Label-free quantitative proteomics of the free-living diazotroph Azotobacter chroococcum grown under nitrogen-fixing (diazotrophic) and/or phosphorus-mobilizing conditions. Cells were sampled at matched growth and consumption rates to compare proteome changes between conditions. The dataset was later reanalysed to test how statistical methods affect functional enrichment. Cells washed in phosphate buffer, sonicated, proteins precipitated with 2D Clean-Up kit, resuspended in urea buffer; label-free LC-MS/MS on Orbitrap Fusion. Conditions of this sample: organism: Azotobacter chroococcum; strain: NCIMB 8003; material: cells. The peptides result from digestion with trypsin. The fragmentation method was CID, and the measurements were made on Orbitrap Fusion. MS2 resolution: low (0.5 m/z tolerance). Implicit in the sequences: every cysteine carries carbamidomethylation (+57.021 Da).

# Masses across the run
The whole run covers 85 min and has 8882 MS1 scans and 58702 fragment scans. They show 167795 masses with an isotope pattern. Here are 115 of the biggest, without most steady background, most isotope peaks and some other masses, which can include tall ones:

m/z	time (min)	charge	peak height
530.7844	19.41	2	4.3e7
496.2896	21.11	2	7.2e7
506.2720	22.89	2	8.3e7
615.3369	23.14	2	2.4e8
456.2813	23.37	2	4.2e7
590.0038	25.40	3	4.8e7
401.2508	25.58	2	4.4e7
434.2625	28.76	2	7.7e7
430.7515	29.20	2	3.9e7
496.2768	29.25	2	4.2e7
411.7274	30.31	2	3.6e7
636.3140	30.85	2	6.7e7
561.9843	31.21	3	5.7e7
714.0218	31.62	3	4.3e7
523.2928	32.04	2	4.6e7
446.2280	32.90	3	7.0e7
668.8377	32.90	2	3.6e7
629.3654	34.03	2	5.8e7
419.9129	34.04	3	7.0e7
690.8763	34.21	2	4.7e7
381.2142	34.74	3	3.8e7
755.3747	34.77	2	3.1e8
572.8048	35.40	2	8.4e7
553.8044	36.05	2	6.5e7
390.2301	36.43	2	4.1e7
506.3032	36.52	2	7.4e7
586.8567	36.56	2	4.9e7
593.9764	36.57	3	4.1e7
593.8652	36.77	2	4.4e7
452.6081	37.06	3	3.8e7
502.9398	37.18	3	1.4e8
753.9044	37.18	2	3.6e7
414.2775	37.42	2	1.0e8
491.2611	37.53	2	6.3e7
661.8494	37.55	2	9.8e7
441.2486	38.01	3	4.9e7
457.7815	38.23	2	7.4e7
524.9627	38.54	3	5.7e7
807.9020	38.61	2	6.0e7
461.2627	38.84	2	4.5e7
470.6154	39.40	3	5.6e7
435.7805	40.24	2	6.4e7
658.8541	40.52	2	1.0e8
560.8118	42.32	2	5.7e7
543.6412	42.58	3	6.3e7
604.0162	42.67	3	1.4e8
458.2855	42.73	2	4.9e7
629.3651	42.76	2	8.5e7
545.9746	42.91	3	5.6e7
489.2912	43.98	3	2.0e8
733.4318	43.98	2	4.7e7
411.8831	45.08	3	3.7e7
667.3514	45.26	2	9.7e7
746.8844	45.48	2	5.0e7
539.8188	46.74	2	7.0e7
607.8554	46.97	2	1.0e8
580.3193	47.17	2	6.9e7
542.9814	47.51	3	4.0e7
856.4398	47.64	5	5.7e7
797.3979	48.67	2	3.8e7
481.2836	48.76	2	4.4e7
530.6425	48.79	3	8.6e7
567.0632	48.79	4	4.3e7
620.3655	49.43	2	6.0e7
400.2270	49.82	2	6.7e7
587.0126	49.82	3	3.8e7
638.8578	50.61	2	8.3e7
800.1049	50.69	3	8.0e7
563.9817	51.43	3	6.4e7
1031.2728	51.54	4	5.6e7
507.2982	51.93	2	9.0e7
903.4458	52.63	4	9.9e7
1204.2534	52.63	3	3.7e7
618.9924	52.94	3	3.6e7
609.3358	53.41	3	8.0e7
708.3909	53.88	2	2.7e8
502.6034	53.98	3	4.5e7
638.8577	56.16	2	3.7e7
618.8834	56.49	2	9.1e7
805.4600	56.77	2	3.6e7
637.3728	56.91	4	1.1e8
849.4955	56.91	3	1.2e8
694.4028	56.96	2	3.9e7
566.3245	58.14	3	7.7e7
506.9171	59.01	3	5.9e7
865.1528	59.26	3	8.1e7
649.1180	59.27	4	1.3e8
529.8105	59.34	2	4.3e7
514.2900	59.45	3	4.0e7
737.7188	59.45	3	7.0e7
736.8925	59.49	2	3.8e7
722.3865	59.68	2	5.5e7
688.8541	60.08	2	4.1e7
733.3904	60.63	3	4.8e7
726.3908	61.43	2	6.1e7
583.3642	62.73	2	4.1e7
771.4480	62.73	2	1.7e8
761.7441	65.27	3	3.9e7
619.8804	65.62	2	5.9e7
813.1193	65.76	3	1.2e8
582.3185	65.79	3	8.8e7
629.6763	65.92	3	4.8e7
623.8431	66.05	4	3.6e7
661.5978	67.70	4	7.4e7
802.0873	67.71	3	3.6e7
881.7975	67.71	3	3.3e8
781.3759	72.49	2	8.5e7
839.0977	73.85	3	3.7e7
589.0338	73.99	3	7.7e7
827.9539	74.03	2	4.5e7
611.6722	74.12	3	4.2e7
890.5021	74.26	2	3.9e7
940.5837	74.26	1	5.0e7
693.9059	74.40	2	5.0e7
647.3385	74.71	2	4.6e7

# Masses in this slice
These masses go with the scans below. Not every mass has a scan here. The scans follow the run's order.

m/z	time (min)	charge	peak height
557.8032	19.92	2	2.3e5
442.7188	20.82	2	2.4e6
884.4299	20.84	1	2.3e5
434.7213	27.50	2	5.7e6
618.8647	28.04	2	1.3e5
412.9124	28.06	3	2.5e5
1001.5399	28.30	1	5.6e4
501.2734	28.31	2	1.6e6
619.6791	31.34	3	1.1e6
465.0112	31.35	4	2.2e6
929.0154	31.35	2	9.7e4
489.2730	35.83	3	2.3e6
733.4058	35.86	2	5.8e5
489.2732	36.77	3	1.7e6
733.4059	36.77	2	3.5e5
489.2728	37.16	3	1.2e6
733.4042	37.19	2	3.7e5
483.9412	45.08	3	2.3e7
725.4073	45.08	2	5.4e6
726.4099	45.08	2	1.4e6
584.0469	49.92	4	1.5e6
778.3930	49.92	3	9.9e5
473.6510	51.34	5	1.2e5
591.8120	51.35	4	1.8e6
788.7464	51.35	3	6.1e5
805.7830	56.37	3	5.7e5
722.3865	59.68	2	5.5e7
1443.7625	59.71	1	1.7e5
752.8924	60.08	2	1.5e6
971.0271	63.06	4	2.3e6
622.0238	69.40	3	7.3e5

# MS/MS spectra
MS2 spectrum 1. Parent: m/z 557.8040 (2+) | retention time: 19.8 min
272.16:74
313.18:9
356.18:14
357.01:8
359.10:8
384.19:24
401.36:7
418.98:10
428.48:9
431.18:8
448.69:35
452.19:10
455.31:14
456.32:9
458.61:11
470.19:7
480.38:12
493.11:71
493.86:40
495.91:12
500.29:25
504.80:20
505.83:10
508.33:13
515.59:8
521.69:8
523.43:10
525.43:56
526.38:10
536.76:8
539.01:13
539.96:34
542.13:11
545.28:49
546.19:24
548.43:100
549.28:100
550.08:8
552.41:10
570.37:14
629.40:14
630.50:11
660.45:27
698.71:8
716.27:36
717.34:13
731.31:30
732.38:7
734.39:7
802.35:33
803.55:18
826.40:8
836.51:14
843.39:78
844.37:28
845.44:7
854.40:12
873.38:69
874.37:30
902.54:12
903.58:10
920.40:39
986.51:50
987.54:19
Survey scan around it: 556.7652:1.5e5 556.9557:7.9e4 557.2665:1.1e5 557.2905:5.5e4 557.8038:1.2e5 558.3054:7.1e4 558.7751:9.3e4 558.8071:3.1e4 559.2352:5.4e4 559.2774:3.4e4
Interpreted peaks: {"272.16": "y2 +PR", "401.36": "y3 +E", "545.28": "y5 +SG", "731.31": "y7 +AD", "802.35": "y8 +A", "873.38": "y9 +A", "986.51": "y10 +L", "313.18": "b3 +KLA", "455.31": "b5 +AA", "570.37": "b6 +D", "843.39": "b9 +SGE", "826.40": "b9-NH3", "356.18": "a4", "384.19": "b4 or y3-NH3", "548.43": "precursor-H2O++", "732.38": "y7 isotope", "844.37": "b9 isotope", "874.37": "y9 isotope", "987.54": "y10 isotope"}
Candidate sequences:
1. KLAAADSGEPR	high, 99%

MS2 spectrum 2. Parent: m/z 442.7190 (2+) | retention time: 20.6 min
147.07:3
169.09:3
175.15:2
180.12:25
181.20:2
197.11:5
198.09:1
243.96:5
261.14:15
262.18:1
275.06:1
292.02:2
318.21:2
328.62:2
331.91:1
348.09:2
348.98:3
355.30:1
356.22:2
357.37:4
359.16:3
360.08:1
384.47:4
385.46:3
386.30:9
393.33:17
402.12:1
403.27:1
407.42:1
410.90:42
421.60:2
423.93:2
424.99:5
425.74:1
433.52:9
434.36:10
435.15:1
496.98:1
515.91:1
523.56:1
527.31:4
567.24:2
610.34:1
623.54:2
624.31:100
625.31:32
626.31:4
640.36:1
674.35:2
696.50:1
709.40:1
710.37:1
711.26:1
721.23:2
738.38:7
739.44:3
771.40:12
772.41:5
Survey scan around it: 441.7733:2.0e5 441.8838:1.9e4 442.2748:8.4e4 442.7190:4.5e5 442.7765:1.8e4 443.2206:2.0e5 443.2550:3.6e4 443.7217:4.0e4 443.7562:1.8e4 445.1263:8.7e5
Interpreted peaks: {"147.07": "y1 +K", "624.31": "y5", "771.40": "y6 +M(+15.99)", "386.30": "y6++", "261.14": "b2 +LM(+15.99)", "738.38": "b6", "433.52": "precursor-H2O++", "625.31": "y5 isotope", "739.44": "b6 isotope", "772.41": "y6 isotope"}
Candidate sequences:
1. LM(+15.99)GEYQK	high, 98%

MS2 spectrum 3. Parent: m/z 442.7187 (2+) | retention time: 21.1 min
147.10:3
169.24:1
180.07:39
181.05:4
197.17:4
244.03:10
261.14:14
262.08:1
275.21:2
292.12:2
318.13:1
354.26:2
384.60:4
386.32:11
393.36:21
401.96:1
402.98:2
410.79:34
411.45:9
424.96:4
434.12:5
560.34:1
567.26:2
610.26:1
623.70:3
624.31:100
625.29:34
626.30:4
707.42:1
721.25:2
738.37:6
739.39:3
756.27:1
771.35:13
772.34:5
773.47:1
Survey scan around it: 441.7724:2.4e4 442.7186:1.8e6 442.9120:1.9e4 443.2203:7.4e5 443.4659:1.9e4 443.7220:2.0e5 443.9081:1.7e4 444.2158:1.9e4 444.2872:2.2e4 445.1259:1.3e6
Same precursor as scan 2. Recurring here: scan 2's b2, b6, y1, y5, y6 and y6++.
Interpreted peaks: {"147.10": "y1 +K", "275.21": "y2 +Q", "624.31": "y5 +GEY", "771.35": "y6 +M(+15.99)", "386.32": "y6++", "261.14": "b2 +LM(+15.99)", "610.26": "b5 +GEY", "738.37": "b6 +Q", "244.03": "b2-NH3", "625.29": "y5 isotope", "739.39": "b6 isotope", "772.34": "y6 isotope"}
Candidate sequences:
1. LM(+15.99)GEYQK	high, 99%

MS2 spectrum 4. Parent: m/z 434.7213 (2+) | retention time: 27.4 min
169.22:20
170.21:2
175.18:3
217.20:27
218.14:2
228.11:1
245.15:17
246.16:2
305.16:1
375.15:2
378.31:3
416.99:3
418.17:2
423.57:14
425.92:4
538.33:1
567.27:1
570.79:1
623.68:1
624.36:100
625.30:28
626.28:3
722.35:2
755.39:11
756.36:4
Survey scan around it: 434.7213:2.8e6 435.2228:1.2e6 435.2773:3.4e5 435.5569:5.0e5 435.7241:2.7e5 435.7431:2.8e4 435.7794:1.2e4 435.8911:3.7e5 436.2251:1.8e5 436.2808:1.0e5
Relative to scan 3, the neutral mass is about 15.99 Da lighter. Shared peaks include that scan's y5. Shifted by that mass, divided by the ion's charge: scan 3's b2 to 245.15, b6 to 722.35, y6 to 755.39, y6++ to 378.31.
Interpreted peaks: {"624.36": "y5", "755.39": "y6 +M", "378.31": "y6++", "245.15": "b2 +LM", "722.35": "b6", "217.20": "a2", "425.92": "precursor-H2O++", "625.30": "y5 isotope", "756.36": "y6 isotope"}
Candidate sequences:
1. LMGEYQK	high, 99%

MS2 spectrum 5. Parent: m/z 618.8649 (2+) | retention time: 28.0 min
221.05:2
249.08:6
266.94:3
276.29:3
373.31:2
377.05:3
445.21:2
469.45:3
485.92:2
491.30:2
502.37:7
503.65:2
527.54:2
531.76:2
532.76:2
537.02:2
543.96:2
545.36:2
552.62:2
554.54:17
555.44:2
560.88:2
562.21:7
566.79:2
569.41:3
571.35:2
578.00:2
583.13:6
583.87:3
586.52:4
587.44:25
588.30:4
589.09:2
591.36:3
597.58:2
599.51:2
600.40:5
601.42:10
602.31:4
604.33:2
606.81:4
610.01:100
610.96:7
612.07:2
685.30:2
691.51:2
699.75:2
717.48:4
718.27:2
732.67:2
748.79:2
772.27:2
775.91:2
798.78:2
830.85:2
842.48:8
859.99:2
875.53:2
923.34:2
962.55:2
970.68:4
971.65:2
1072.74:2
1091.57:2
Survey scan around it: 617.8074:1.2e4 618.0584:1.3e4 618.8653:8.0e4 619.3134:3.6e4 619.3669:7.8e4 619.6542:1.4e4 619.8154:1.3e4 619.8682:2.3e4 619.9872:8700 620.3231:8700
Interpreted peaks: {"502.37": "y5", "842.48": "y8 +NLL", "970.68": "y9 +K", "485.92": "y9++", "554.54": "y10++ +H", "266.94": "b2 +EH", "249.08": "b2-H2O", "717.48": "b6-H2O", "610.01": "precursor-H2O++", "971.65": "y9 isotope"}
Candidate sequences:
1. EHKNLLGGLQK	high, 99%

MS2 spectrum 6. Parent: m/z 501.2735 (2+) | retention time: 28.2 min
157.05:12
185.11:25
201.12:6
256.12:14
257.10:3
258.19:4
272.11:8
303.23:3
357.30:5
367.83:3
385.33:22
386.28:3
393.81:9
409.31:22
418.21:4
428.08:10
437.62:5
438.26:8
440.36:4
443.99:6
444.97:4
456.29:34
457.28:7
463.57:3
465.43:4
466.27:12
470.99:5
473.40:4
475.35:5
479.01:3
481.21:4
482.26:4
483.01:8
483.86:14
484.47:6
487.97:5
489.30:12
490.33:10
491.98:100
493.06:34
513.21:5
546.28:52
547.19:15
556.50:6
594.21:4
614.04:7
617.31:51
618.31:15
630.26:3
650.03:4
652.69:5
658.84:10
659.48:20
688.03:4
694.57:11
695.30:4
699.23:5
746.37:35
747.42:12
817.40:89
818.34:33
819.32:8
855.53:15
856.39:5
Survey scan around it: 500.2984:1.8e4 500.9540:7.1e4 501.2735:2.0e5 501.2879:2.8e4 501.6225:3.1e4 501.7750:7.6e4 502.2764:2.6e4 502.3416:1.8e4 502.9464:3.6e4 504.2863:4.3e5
Interpreted peaks: {"303.23": "y3 +GVK", "418.21": "y4 +D", "489.30": "y5 +A", "546.28": "y6 +G", "617.31": "y7 +A", "746.37": "y8 +E", "817.40": "y9 +A", "409.31": "y9++", "185.11": "b2 +AL", "256.12": "b3 +A", "385.33": "b4 +E", "456.29": "b5 +A", "513.21": "b6 +G", "855.53": "b10", "438.26": "b5-H2O", "157.05": "a2", "357.30": "a4", "491.98": "precursor-H2O++", "386.28": "b4 isotope", "457.28": "b5 isotope", "547.19": "y6 isotope", "618.31": "y7 isotope", "747.42": "y8 isotope", "818.34": "y9 isotope", "856.39": "b10 isotope"}
Candidate sequences:
1. ALAEAGADGVK	high, 99%

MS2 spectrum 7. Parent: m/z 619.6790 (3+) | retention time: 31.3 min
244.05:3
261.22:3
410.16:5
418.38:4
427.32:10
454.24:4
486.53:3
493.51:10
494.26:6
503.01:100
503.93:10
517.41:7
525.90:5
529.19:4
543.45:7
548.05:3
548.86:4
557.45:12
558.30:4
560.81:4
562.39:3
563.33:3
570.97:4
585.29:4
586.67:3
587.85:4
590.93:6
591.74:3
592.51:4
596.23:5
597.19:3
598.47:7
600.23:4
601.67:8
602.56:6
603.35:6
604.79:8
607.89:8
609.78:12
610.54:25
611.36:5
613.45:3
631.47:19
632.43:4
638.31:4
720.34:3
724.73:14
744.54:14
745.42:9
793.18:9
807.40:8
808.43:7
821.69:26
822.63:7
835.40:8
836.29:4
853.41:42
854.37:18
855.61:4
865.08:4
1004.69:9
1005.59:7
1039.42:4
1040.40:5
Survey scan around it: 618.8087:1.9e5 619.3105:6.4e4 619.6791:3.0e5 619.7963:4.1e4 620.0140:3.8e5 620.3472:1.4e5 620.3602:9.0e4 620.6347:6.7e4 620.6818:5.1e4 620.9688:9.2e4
Interpreted peaks: {"517.41": "y4", "631.47": "y5 +N", "744.54": "y6 +L", "1004.69": "y8 +PY", "503.01": "y8++", "724.73": "y12++", "793.18": "y13++ +H", "821.69": "y14++ +G", "610.54": "b6", "853.41": "b8 +QD", "427.32": "b8++", "557.45": "b10++ +PY", "613.45": "y5-H2O", "611.36": "b6 isotope", "632.43": "y5 isotope", "854.37": "b8 isotope", "1005.59": "y8 isotope"}
Candidate sequences:
1. SKGHSLQDPYLNTLRK	high, 99%

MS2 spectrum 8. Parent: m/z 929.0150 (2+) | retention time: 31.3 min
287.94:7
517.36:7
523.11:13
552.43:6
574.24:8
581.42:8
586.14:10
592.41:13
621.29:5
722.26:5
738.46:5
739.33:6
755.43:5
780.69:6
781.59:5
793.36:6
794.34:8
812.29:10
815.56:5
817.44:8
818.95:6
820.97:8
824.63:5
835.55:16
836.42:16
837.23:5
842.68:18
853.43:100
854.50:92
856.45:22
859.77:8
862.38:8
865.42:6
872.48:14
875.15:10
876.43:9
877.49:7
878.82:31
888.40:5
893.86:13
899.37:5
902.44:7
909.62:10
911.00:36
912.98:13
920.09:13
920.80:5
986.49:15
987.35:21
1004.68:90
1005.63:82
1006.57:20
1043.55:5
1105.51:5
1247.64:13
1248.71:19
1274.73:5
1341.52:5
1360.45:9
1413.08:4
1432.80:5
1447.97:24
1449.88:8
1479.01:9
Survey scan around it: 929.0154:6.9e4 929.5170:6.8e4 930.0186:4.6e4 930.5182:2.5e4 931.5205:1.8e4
Same neutral mass as scan 7, at another charge and at about the same time. Shared peaks include that scan's b8, y4 and y8.
Interpreted peaks: {"517.36": "y4", "1004.68": "y8", "1247.64": "y10 +QD", "1447.97": "y12 +SL", "738.46": "b7", "853.43": "b8 +D", "986.49": "y8-H2O", "592.41": "b6-H2O", "835.55": "b8-H2O", "920.09": "precursor-H2O++"}
Candidate sequences:
1. SKGHSLQDPYLNTLRK	high, 99%

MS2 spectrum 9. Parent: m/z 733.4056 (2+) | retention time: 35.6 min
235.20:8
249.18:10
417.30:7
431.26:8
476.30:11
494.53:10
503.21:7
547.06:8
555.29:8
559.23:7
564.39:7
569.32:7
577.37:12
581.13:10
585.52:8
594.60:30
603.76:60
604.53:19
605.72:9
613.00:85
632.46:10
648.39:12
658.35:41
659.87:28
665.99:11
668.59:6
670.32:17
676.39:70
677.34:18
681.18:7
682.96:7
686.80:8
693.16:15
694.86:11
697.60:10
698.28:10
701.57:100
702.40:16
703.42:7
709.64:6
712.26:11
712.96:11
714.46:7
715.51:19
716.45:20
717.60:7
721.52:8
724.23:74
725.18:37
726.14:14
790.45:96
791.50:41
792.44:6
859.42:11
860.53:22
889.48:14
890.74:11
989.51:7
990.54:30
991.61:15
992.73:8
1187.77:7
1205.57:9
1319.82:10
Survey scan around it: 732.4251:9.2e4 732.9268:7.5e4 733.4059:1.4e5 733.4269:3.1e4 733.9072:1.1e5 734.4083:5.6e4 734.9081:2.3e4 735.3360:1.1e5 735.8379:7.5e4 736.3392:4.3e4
Interpreted peaks: {"790.45": "y7", "889.48": "y8 +V", "990.54": "y9 +T", "564.39": "y10++ +H", "613.00": "y11++ +P", "476.30": "b5", "577.37": "b6 +T", "676.39": "b7 +V", "1205.57": "b12", "555.29": "y10-H2O++", "559.23": "b6-H2O", "658.35": "b7-H2O", "1187.77": "b12-H2O", "648.39": "a7", "603.76": "b12++ or y11-H2O++", "1319.82": "b13 or y12-H2O", "724.23": "precursor-H2O++", "677.34": "b7 isotope", "791.50": "y7 isotope"}
Candidate sequences:
1. AGLPHTVPAM(+15.99)TLNK	high, 99%

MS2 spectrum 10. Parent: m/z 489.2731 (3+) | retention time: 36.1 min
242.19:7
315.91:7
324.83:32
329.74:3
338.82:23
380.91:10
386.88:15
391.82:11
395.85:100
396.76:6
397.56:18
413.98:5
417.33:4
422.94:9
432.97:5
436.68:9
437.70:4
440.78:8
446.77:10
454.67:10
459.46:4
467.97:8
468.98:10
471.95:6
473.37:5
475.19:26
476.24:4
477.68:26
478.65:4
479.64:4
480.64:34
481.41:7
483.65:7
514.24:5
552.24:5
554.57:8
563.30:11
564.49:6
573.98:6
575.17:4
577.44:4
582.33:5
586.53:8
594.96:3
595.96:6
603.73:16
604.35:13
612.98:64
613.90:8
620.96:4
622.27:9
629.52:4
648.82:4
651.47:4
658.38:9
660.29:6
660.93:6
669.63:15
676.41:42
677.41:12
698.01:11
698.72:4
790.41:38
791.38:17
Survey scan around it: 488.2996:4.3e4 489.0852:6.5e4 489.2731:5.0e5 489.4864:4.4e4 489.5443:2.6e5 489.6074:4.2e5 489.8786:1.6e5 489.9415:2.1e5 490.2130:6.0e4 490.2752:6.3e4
Same neutral mass as scan 9, at another charge. Recurring here: that scan's b7, y7 and y11++.
Interpreted peaks: {"475.19": "y4", "622.27": "y5 +M(+15.99)", "790.41": "y7 +PA", "395.85": "y7++", "612.98": "y11++", "669.63": "y12++ +L", "446.77": "y12+++", "698.01": "y13++ +G", "242.19": "b3 +AGL", "676.41": "b7", "338.82": "b7++", "422.94": "b9++ +PA", "603.73": "b12++ or y11-H2O++", "677.41": "b7 isotope", "791.38": "y7 isotope"}
Candidate sequences:
1. AGLPHTVPAM(+15.99)TLNK	high, 99%

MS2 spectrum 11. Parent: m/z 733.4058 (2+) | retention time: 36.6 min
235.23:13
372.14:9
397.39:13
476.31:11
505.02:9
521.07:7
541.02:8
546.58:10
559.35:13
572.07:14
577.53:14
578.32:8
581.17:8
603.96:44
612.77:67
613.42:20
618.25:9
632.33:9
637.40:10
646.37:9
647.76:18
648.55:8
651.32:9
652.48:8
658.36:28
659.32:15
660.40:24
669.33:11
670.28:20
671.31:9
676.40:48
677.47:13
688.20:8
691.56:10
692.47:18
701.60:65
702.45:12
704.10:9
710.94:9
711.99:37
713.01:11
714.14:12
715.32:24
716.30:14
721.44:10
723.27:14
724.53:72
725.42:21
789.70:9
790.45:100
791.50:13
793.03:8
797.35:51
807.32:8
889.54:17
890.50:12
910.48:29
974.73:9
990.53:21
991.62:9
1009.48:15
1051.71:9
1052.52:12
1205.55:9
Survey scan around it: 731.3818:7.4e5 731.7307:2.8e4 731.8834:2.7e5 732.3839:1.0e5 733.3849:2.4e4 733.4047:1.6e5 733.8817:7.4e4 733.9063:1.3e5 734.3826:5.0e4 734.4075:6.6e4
Same precursor as scan 9. Recurring here: scan 9's b5, b7, b12, y7, y8, y9 and y11++.
Interpreted peaks: {"790.45": "y7", "889.54": "y8 +V", "990.53": "y9 +T", "612.77": "y11++ +PH", "476.31": "b5", "676.40": "b7 +TV", "1205.55": "b12", "559.35": "b6-H2O", "658.36": "b7-H2O", "660.40": "b13++ or y12-H2O++", "724.53": "precursor-H2O++", "659.32": "b7-H2O isotope", "677.47": "b7 isotope", "791.50": "y7 isotope", "890.50": "y8 isotope"}
Candidate sequences:
1. AGLPHTVPAM(+15.99)TLNK	high, 99%

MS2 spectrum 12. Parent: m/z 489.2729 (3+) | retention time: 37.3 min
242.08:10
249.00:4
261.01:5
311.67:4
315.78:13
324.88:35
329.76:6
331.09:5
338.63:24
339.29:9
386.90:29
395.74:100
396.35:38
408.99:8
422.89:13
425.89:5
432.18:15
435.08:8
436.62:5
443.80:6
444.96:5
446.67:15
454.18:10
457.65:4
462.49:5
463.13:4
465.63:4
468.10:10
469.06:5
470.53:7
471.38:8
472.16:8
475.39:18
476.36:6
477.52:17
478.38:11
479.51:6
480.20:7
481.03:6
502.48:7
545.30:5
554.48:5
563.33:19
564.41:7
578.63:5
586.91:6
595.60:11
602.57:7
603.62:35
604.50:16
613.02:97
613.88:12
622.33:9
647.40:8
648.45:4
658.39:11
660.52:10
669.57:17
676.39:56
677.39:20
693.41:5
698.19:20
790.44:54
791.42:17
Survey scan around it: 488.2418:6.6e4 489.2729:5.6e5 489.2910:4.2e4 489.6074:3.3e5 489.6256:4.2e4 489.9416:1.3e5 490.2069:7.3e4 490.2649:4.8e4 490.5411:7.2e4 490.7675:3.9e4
Same neutral mass as scan 11, in a different charge state. Shared peaks include that scan's b7, y7 and y11++.
Interpreted peaks: {"475.39": "y4", "622.33": "y5 +M(+15.99)", "693.41": "y6 +A", "790.44": "y7 +P", "395.74": "y7++", "613.02": "y11++", "669.57": "y12++ +L", "698.19": "y13++ +G", "242.08": "b3 +AGL", "339.29": "b4 +P", "676.39": "b7 +HTV", "338.63": "b7++", "422.89": "b9++ +PA", "603.62": "b12++ +M(+15.99)TL", "658.39": "b7-H2O", "660.52": "b13++ or y12-H2O++", "677.39": "b7 isotope", "791.42": "y7 isotope"}
Candidate sequences:
1. AGLPHTVPAM(+15.99)TLNK	high, 99%

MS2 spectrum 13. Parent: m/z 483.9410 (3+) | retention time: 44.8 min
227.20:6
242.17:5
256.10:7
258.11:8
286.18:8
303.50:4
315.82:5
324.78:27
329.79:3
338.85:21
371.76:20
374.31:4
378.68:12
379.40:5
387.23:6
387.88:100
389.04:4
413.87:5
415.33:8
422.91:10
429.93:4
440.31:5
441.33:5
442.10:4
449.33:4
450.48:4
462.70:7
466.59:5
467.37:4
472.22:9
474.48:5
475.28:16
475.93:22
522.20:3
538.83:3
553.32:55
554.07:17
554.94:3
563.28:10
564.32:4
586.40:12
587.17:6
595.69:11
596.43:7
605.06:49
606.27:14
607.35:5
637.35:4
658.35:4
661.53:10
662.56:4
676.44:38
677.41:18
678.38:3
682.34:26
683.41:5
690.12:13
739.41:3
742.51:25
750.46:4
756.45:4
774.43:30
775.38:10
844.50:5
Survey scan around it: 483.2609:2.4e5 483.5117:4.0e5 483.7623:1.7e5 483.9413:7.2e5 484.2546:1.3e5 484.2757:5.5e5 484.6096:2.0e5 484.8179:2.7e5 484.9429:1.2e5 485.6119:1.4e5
Against scan 9, the neutral mass is about 16.00 Da lighter. Shared peaks include that scan's b7. Moved by the same mass, divided by the ion's charge: that scan's y7 to 774.43, y11++ to 605.06.
Interpreted peaks: {"374.31": "y3 +LNK", "475.28": "y4 +T", "774.43": "y7 +PAM", "387.88": "y7++", "605.06": "y11++", "661.53": "y12++ +L", "690.12": "y13++ +G", "242.17": "b3 +AGL", "676.44": "b7", "338.85": "b7++", "844.50": "b9 +PA", "422.91": "b9++", "538.83": "b11++ +MT", "586.40": "b12-H2O++", "595.69": "b12++ or y11-H2O++", "775.38": "y7 isotope"}
Candidate sequences:
1. AGLPHTVPAMTLNK	high, 99%

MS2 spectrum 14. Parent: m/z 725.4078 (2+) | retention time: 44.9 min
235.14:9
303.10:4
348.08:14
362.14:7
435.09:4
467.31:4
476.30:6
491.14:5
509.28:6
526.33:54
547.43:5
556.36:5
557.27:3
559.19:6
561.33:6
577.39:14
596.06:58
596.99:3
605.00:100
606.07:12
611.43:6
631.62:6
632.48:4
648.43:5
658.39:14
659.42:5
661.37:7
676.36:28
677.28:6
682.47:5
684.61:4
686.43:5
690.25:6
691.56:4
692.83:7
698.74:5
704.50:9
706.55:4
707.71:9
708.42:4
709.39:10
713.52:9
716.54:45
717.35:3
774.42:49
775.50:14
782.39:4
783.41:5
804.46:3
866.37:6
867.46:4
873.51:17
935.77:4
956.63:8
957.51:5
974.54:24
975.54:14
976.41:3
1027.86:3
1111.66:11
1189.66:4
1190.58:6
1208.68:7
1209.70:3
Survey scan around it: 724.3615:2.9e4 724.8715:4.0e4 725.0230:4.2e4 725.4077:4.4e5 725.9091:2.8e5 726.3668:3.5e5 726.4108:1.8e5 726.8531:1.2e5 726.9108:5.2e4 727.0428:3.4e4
Same neutral mass as scan 13, in a different charge state and at about the same time. Shared peaks include scan 13's b7, y7, y11++ and y12++.
Interpreted peaks: {"774.42": "y7", "873.51": "y8 +V", "974.54": "y9 +T", "1111.66": "y10 +H", "556.36": "y10++", "1208.68": "y11 +P", "605.00": "y11++", "661.37": "y12++ +L", "476.30": "b5", "577.39": "b6 +T", "676.36": "b7 +V", "975.54": "b10 +PAM", "1189.66": "b12 +TL", "956.63": "y9-H2O", "1190.58": "y11-H2O", "658.39": "b7-H2O", "648.43": "a7", "716.54": "precursor-H2O++", "775.50": "y7 isotope", "976.41": "b10 isotope", "1209.70": "y11 isotope"}
Candidate sequences:
1. AGLPHTVPAMTLNK	high, 99%

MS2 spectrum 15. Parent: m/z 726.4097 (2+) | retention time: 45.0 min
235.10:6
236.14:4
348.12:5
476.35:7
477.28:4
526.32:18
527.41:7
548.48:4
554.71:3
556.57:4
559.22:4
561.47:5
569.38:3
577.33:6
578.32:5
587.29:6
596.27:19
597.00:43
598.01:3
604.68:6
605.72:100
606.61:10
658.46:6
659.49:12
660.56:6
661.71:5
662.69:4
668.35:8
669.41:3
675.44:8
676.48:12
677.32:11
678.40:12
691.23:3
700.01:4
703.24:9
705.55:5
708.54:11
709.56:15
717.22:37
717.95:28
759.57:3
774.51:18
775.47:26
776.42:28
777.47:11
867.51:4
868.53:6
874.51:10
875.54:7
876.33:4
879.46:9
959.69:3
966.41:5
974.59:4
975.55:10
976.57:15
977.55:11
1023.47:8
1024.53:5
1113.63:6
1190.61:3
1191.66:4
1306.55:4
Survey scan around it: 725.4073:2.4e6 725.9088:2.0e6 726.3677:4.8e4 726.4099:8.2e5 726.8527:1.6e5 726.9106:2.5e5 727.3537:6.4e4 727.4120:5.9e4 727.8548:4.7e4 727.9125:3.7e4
Interpreted peaks: {"774.51": "y7", "974.59": "y9 +TV", "556.57": "y10++ +H", "476.35": "b5", "577.33": "b6 +T", "676.48": "b7 +V", "975.55": "b10 +PAM", "1191.66": "y11-NH3", "658.46": "b7-H2O"}
Candidate sequences:
1. AGLPHTVPAMTLNK at M+2	high, 98%

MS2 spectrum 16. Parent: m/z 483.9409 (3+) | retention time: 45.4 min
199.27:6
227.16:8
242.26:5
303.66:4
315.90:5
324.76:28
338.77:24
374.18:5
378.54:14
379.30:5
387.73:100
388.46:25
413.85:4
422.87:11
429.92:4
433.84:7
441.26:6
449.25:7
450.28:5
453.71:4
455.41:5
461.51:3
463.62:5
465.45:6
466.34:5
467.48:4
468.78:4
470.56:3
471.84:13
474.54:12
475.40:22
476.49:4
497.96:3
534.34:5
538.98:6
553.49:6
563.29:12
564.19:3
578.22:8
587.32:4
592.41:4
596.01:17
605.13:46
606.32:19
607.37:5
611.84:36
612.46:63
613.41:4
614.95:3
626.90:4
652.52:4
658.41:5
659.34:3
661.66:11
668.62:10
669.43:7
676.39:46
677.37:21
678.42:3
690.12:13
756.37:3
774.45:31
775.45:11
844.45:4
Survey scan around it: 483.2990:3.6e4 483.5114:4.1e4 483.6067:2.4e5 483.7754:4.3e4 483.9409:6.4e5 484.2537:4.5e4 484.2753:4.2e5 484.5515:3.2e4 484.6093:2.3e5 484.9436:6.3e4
The same neutral mass as scan 14, in a different charge state and at about the same time. Shared peaks include scan 14's b7, y7, y11++ and y12++.
Interpreted peaks: {"374.18": "y3 +LNK", "475.40": "y4 +T", "606.32": "y5 +M", "677.37": "y6 +A", "774.45": "y7 +P", "605.13": "y11++", "661.66": "y12++ +L", "690.12": "y13++ +G", "242.26": "b3 +AGL", "676.39": "b7", "338.77": "b7++", "844.45": "b9 +PA", "422.87": "b9++", "658.41": "b7-H2O", "476.49": "y4 isotope", "607.37": "y5 isotope", "678.42": "y6 isotope", "775.45": "y7 isotope"}
Candidate sequences:
1. AGLPHTVPAMTLNK	high, 99%

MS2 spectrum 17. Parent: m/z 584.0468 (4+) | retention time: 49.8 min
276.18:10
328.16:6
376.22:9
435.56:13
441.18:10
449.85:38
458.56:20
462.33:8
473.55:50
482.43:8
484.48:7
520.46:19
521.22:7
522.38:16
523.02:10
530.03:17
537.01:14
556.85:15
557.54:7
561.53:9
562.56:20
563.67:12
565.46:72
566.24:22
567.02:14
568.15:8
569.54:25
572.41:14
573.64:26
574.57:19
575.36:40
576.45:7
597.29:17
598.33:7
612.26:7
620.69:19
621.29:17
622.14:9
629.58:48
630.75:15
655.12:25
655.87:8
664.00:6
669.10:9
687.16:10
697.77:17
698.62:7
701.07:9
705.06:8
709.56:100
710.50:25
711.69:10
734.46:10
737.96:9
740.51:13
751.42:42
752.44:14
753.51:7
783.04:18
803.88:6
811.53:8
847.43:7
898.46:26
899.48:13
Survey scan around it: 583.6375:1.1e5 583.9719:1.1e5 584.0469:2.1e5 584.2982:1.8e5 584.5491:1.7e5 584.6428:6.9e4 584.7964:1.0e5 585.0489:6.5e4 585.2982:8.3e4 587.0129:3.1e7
Interpreted peaks: {"276.18": "y2 +EK", "537.01": "y9++", "565.46": "y10++ +G", "629.58": "y11++ +Q", "473.55": "y12+++ +C", "783.04": "y13++ +F", "811.53": "y14++ +G", "612.26": "y16+++ +DP", "664.00": "y17+++ +R", "597.29": "b5-H2O", "751.42": "b7-H2O", "709.56": "y12++ or b13++", "898.46": "b8-H2O or y7-H2O", "752.44": "b7-H2O isotope"}
Candidate sequences:
1. ELTRDPGFCQGGVNIHYLEK	high, 99%

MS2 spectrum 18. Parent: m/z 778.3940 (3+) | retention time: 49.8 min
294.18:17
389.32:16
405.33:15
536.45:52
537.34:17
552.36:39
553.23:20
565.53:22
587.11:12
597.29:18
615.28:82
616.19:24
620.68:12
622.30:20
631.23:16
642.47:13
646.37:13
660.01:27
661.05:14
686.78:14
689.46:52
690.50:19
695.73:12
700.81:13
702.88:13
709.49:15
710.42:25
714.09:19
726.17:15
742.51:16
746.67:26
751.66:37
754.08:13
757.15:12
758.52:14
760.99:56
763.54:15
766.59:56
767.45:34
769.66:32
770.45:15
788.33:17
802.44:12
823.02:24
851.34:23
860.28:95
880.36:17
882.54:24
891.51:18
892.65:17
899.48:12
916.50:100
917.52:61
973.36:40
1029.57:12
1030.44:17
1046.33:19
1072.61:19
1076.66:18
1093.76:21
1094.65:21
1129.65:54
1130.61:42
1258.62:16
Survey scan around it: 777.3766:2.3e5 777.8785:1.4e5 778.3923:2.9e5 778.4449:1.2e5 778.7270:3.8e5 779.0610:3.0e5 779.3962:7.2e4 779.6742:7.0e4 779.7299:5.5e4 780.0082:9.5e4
Interpreted peaks: {"389.32": "y3 +LEK", "552.36": "y4 +Y", "689.46": "y5 +H", "802.44": "y6 +I", "1072.61": "y9 +GVN", "1129.65": "y10 +G", "565.53": "y10++", "860.28": "y15++", "1046.33": "y18++ +TRD", "615.28": "b5", "1076.66": "b9", "631.23": "b11++ +QG", "660.01": "b12++ +G", "766.59": "b14++ +VN", "823.02": "b15++ +I", "891.51": "b16++ +H", "973.36": "b17++ +Y", "1029.57": "b18++ +L", "597.29": "b5-H2O", "622.30": "b11-H2O++", "882.54": "b16-H2O++", "709.49": "y12++ or b13++", "899.48": "b8-NH3 or y7-NH3", "916.50": "y7 or b8", "616.19": "b5 isotope", "690.50": "y5 isotope", "1130.61": "y10 isotope"}
Candidate sequences:
1. ELTRDPGFCQGGVNIHYLEK	high, 99%

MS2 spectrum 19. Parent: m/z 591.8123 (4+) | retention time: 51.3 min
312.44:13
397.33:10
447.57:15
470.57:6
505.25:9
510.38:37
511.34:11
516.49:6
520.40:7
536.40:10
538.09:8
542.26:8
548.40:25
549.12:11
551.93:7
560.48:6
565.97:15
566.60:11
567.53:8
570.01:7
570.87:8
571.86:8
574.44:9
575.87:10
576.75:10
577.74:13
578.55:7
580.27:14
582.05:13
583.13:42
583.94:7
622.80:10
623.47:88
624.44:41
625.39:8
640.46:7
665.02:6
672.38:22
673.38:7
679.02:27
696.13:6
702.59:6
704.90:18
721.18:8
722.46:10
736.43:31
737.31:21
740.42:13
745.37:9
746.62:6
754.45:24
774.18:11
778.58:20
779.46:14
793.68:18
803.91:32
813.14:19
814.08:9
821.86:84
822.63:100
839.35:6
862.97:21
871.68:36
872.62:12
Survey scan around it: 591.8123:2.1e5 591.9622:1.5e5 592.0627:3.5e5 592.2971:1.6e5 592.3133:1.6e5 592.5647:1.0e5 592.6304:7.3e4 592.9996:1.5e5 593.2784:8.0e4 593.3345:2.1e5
Interpreted peaks: {"397.33": "y3 +HLK", "510.38": "y4 +L", "623.47": "y5 +I", "312.44": "y5++", "722.46": "y6 +V", "679.02": "b11++", "736.43": "b12++ +D", "793.68": "b13++ +N", "821.86": "b14++ +G", "871.68": "b15++ +V", "511.34": "y4 isotope", "624.44": "y5 isotope"}
Candidate sequences:
1. HNEEYERVEGLDNGVILHLK	fairly high, 85%
2. HNEDYERIEGLDNGVILHLK	very low, 15%

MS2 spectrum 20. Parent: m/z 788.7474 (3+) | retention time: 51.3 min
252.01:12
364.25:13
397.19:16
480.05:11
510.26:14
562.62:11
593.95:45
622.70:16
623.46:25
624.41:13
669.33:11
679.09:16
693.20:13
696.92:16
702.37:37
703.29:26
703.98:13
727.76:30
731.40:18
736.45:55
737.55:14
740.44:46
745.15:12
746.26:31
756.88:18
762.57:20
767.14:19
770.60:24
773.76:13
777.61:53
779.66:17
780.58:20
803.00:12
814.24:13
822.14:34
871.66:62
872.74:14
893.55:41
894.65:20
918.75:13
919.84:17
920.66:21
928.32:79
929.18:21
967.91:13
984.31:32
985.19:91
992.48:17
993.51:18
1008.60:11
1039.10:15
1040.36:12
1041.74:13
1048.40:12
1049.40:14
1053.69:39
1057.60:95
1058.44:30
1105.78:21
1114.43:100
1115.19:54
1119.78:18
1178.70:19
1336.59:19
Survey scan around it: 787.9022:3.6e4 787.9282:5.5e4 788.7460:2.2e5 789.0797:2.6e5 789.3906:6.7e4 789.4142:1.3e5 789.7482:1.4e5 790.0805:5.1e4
Same neutral mass as scan 19, at another charge and at about the same time. The peaks in common include scan 19's b11++, b12++, b14++, b15++, y3 and y5.
Interpreted peaks: {"397.19": "y3 +HLK", "623.46": "y5 +IL", "779.66": "y7 +GV", "893.55": "y8 +N", "1008.60": "y9 +D", "1178.70": "y11 +GL", "703.98": "y13++ +VE", "992.48": "y17++", "1114.43": "y19++ +NE", "252.01": "b2 +HN", "480.05": "b7++", "593.95": "b9++ +VE", "622.70": "b10++ +G", "679.09": "b11++ +L", "736.45": "b12++ +D", "822.14": "b14++ +NG", "871.66": "b15++ +V", "984.31": "b17++ +IL", "702.37": "b18+++ +H", "740.44": "b19+++ +L", "762.57": "y7-NH3", "364.25": "b3-NH3", "510.26": "b4 or y4", "928.32": "y16++ or b16++", "624.41": "y5 isotope", "894.65": "y8 isotope"}
Candidate sequences:
1. HNEEYERVEGLDNGVILHLK	fairly high, 95%

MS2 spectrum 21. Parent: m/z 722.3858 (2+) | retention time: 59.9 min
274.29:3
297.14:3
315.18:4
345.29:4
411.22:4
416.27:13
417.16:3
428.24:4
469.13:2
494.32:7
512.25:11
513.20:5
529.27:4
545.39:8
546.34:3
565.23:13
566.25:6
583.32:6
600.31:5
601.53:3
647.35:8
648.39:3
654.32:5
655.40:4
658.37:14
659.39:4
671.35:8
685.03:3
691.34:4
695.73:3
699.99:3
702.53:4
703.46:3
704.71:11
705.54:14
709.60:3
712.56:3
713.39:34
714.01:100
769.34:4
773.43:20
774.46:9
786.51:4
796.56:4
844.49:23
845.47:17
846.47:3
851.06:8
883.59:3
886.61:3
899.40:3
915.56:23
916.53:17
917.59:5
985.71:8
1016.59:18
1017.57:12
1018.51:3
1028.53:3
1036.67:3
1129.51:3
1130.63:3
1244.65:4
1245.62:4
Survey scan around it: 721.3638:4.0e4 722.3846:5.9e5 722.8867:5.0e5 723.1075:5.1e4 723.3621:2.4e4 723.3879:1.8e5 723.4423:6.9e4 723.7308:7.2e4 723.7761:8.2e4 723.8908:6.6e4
Interpreted peaks: {"274.29": "y2 +VR", "345.29": "y3 +A", "416.27": "y4 +A", "545.39": "y5 +E", "658.37": "y6 +L", "773.43": "y7 +D", "844.49": "y8 +A", "915.56": "y9 +A", "1016.59": "y10 +T", "565.23": "y11++ +L", "1244.65": "y12 +D", "315.18": "b3 +QAD", "428.24": "b4 +L", "529.27": "b5 +T", "600.31": "b6 +A", "671.35": "b7 +A", "786.51": "b8 +D", "899.40": "b9 +L", "1028.53": "b10 +E", "297.14": "b3-H2O", "411.22": "b4-NH3", "512.25": "b5-NH3", "583.32": "b6-NH3", "654.32": "b7-NH3", "769.34": "b8-NH3", "713.39": "precursor-H2O++", "417.16": "y4 isotope", "513.20": "b5-NH3 isotope", "546.34": "y5 isotope", "659.39": "y6 isotope", "774.46": "y7 isotope", "916.53": "y9 isotope", "1017.57": "y10 isotope"}
Candidate sequences:
1. QADLTAADLEAAVR	high, 99%

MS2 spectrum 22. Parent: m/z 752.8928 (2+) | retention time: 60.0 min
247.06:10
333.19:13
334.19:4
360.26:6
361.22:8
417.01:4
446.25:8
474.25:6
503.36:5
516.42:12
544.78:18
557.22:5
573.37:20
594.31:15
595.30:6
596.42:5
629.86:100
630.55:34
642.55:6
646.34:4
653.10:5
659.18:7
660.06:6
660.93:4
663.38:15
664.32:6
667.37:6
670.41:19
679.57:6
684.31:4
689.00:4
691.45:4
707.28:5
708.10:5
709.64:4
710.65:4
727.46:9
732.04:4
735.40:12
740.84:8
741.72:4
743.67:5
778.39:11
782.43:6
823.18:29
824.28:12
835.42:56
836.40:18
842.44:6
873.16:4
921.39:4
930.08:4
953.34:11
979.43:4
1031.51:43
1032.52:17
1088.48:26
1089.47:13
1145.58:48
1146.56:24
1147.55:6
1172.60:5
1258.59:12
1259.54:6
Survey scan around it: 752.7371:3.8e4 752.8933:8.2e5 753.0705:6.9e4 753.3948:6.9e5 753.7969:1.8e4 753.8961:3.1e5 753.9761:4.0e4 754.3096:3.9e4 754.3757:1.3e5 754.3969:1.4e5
Interpreted peaks: {"333.19": "y3 +TGR", "503.36": "y5 +GL", "663.38": "y6 +C", "778.39": "y7 +D", "835.42": "y8 +G", "1031.51": "y10 +PV", "516.42": "y10++", "1088.48": "y11 +G", "544.78": "y11++", "1145.58": "y12 +G", "573.37": "y12++", "1258.59": "y13 +I", "629.86": "y13++", "247.06": "b2 +FV", "360.26": "b3 +I", "474.25": "b5 +GG", "670.41": "b7 +PV", "727.46": "b8 +G", "842.44": "b9 +D", "1172.60": "b12 +CGL", "646.34": "y6-NH3", "664.32": "y6 isotope", "836.40": "y8 isotope", "1032.52": "y10 isotope", "1089.47": "y11 isotope", "1146.56": "y12 isotope", "1259.54": "y13 isotope"}
Candidate sequences:
1. FVIGGPVGDCGLTGR	high, 99%

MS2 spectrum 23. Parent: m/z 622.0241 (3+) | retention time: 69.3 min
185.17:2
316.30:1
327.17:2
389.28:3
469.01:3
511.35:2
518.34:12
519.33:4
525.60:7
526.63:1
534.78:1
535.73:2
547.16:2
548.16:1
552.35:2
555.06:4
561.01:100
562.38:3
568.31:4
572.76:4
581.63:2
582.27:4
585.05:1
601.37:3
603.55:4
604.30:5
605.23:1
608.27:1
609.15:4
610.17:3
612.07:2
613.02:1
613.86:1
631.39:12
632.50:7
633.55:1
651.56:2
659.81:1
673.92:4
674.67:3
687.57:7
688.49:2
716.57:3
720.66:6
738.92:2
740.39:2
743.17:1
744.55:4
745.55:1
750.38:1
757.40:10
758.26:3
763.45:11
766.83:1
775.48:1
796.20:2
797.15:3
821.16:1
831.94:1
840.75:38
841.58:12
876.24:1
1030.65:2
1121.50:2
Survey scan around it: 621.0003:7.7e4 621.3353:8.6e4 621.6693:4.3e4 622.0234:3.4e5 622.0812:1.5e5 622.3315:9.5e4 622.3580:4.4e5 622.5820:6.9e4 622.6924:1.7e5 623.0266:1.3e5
Interpreted peaks: {"389.28": "y3 +TLR", "518.34": "y4 +E", "631.39": "y5 +L", "744.55": "y6 +L", "840.75": "y14++", "673.92": "b12++", "561.01": "b10++ or y14+++", "519.33": "y4 isotope", "745.55": "y6 isotope"}
Candidate sequences:
1. IAPVDHYPNLLLETLR	fairly high, 95%

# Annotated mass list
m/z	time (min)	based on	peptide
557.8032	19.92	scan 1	KLAAADSGEPR
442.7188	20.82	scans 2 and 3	LM(+15.99)GEYQK
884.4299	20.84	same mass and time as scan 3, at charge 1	LM(+15.99)GEYQK
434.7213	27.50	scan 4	LMGEYQK
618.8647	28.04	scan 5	EHKNLLGGLQK
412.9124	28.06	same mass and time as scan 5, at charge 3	EHKNLLGGLQK
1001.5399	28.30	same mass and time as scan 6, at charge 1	ALAEAGADGVK
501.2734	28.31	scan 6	ALAEAGADGVK
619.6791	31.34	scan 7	SKGHSLQDPYLNTLRK
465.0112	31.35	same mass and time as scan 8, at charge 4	SKGHSLQDPYLNTLRK
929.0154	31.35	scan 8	SKGHSLQDPYLNTLRK
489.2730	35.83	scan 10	AGLPHTVPAM(+15.99)TLNK
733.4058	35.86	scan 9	AGLPHTVPAM(+15.99)TLNK
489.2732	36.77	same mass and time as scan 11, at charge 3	AGLPHTVPAM(+15.99)TLNK
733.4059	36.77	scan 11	AGLPHTVPAM(+15.99)TLNK
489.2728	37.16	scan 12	AGLPHTVPAM(+15.99)TLNK
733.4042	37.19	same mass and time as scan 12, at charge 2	AGLPHTVPAM(+15.99)TLNK
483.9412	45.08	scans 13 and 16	AGLPHTVPAMTLNK
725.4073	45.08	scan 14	AGLPHTVPAMTLNK
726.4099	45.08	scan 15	AGLPHTVPAMTLNK at M+2
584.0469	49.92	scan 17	ELTRDPGFCQGGVNIHYLEK
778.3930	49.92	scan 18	ELTRDPGFCQGGVNIHYLEK
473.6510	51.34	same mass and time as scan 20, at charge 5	HNEEYERVEGLDNGVILHLK
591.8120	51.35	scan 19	HNEEYERVEGLDNGVILHLK
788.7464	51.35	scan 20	HNEEYERVEGLDNGVILHLK
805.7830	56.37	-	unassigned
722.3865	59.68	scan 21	QADLTAADLEAAVR
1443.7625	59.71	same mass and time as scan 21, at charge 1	QADLTAADLEAAVR
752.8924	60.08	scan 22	FVIGGPVGDCGLTGR
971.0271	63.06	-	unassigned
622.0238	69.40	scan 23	IAPVDHYPNLLLETLR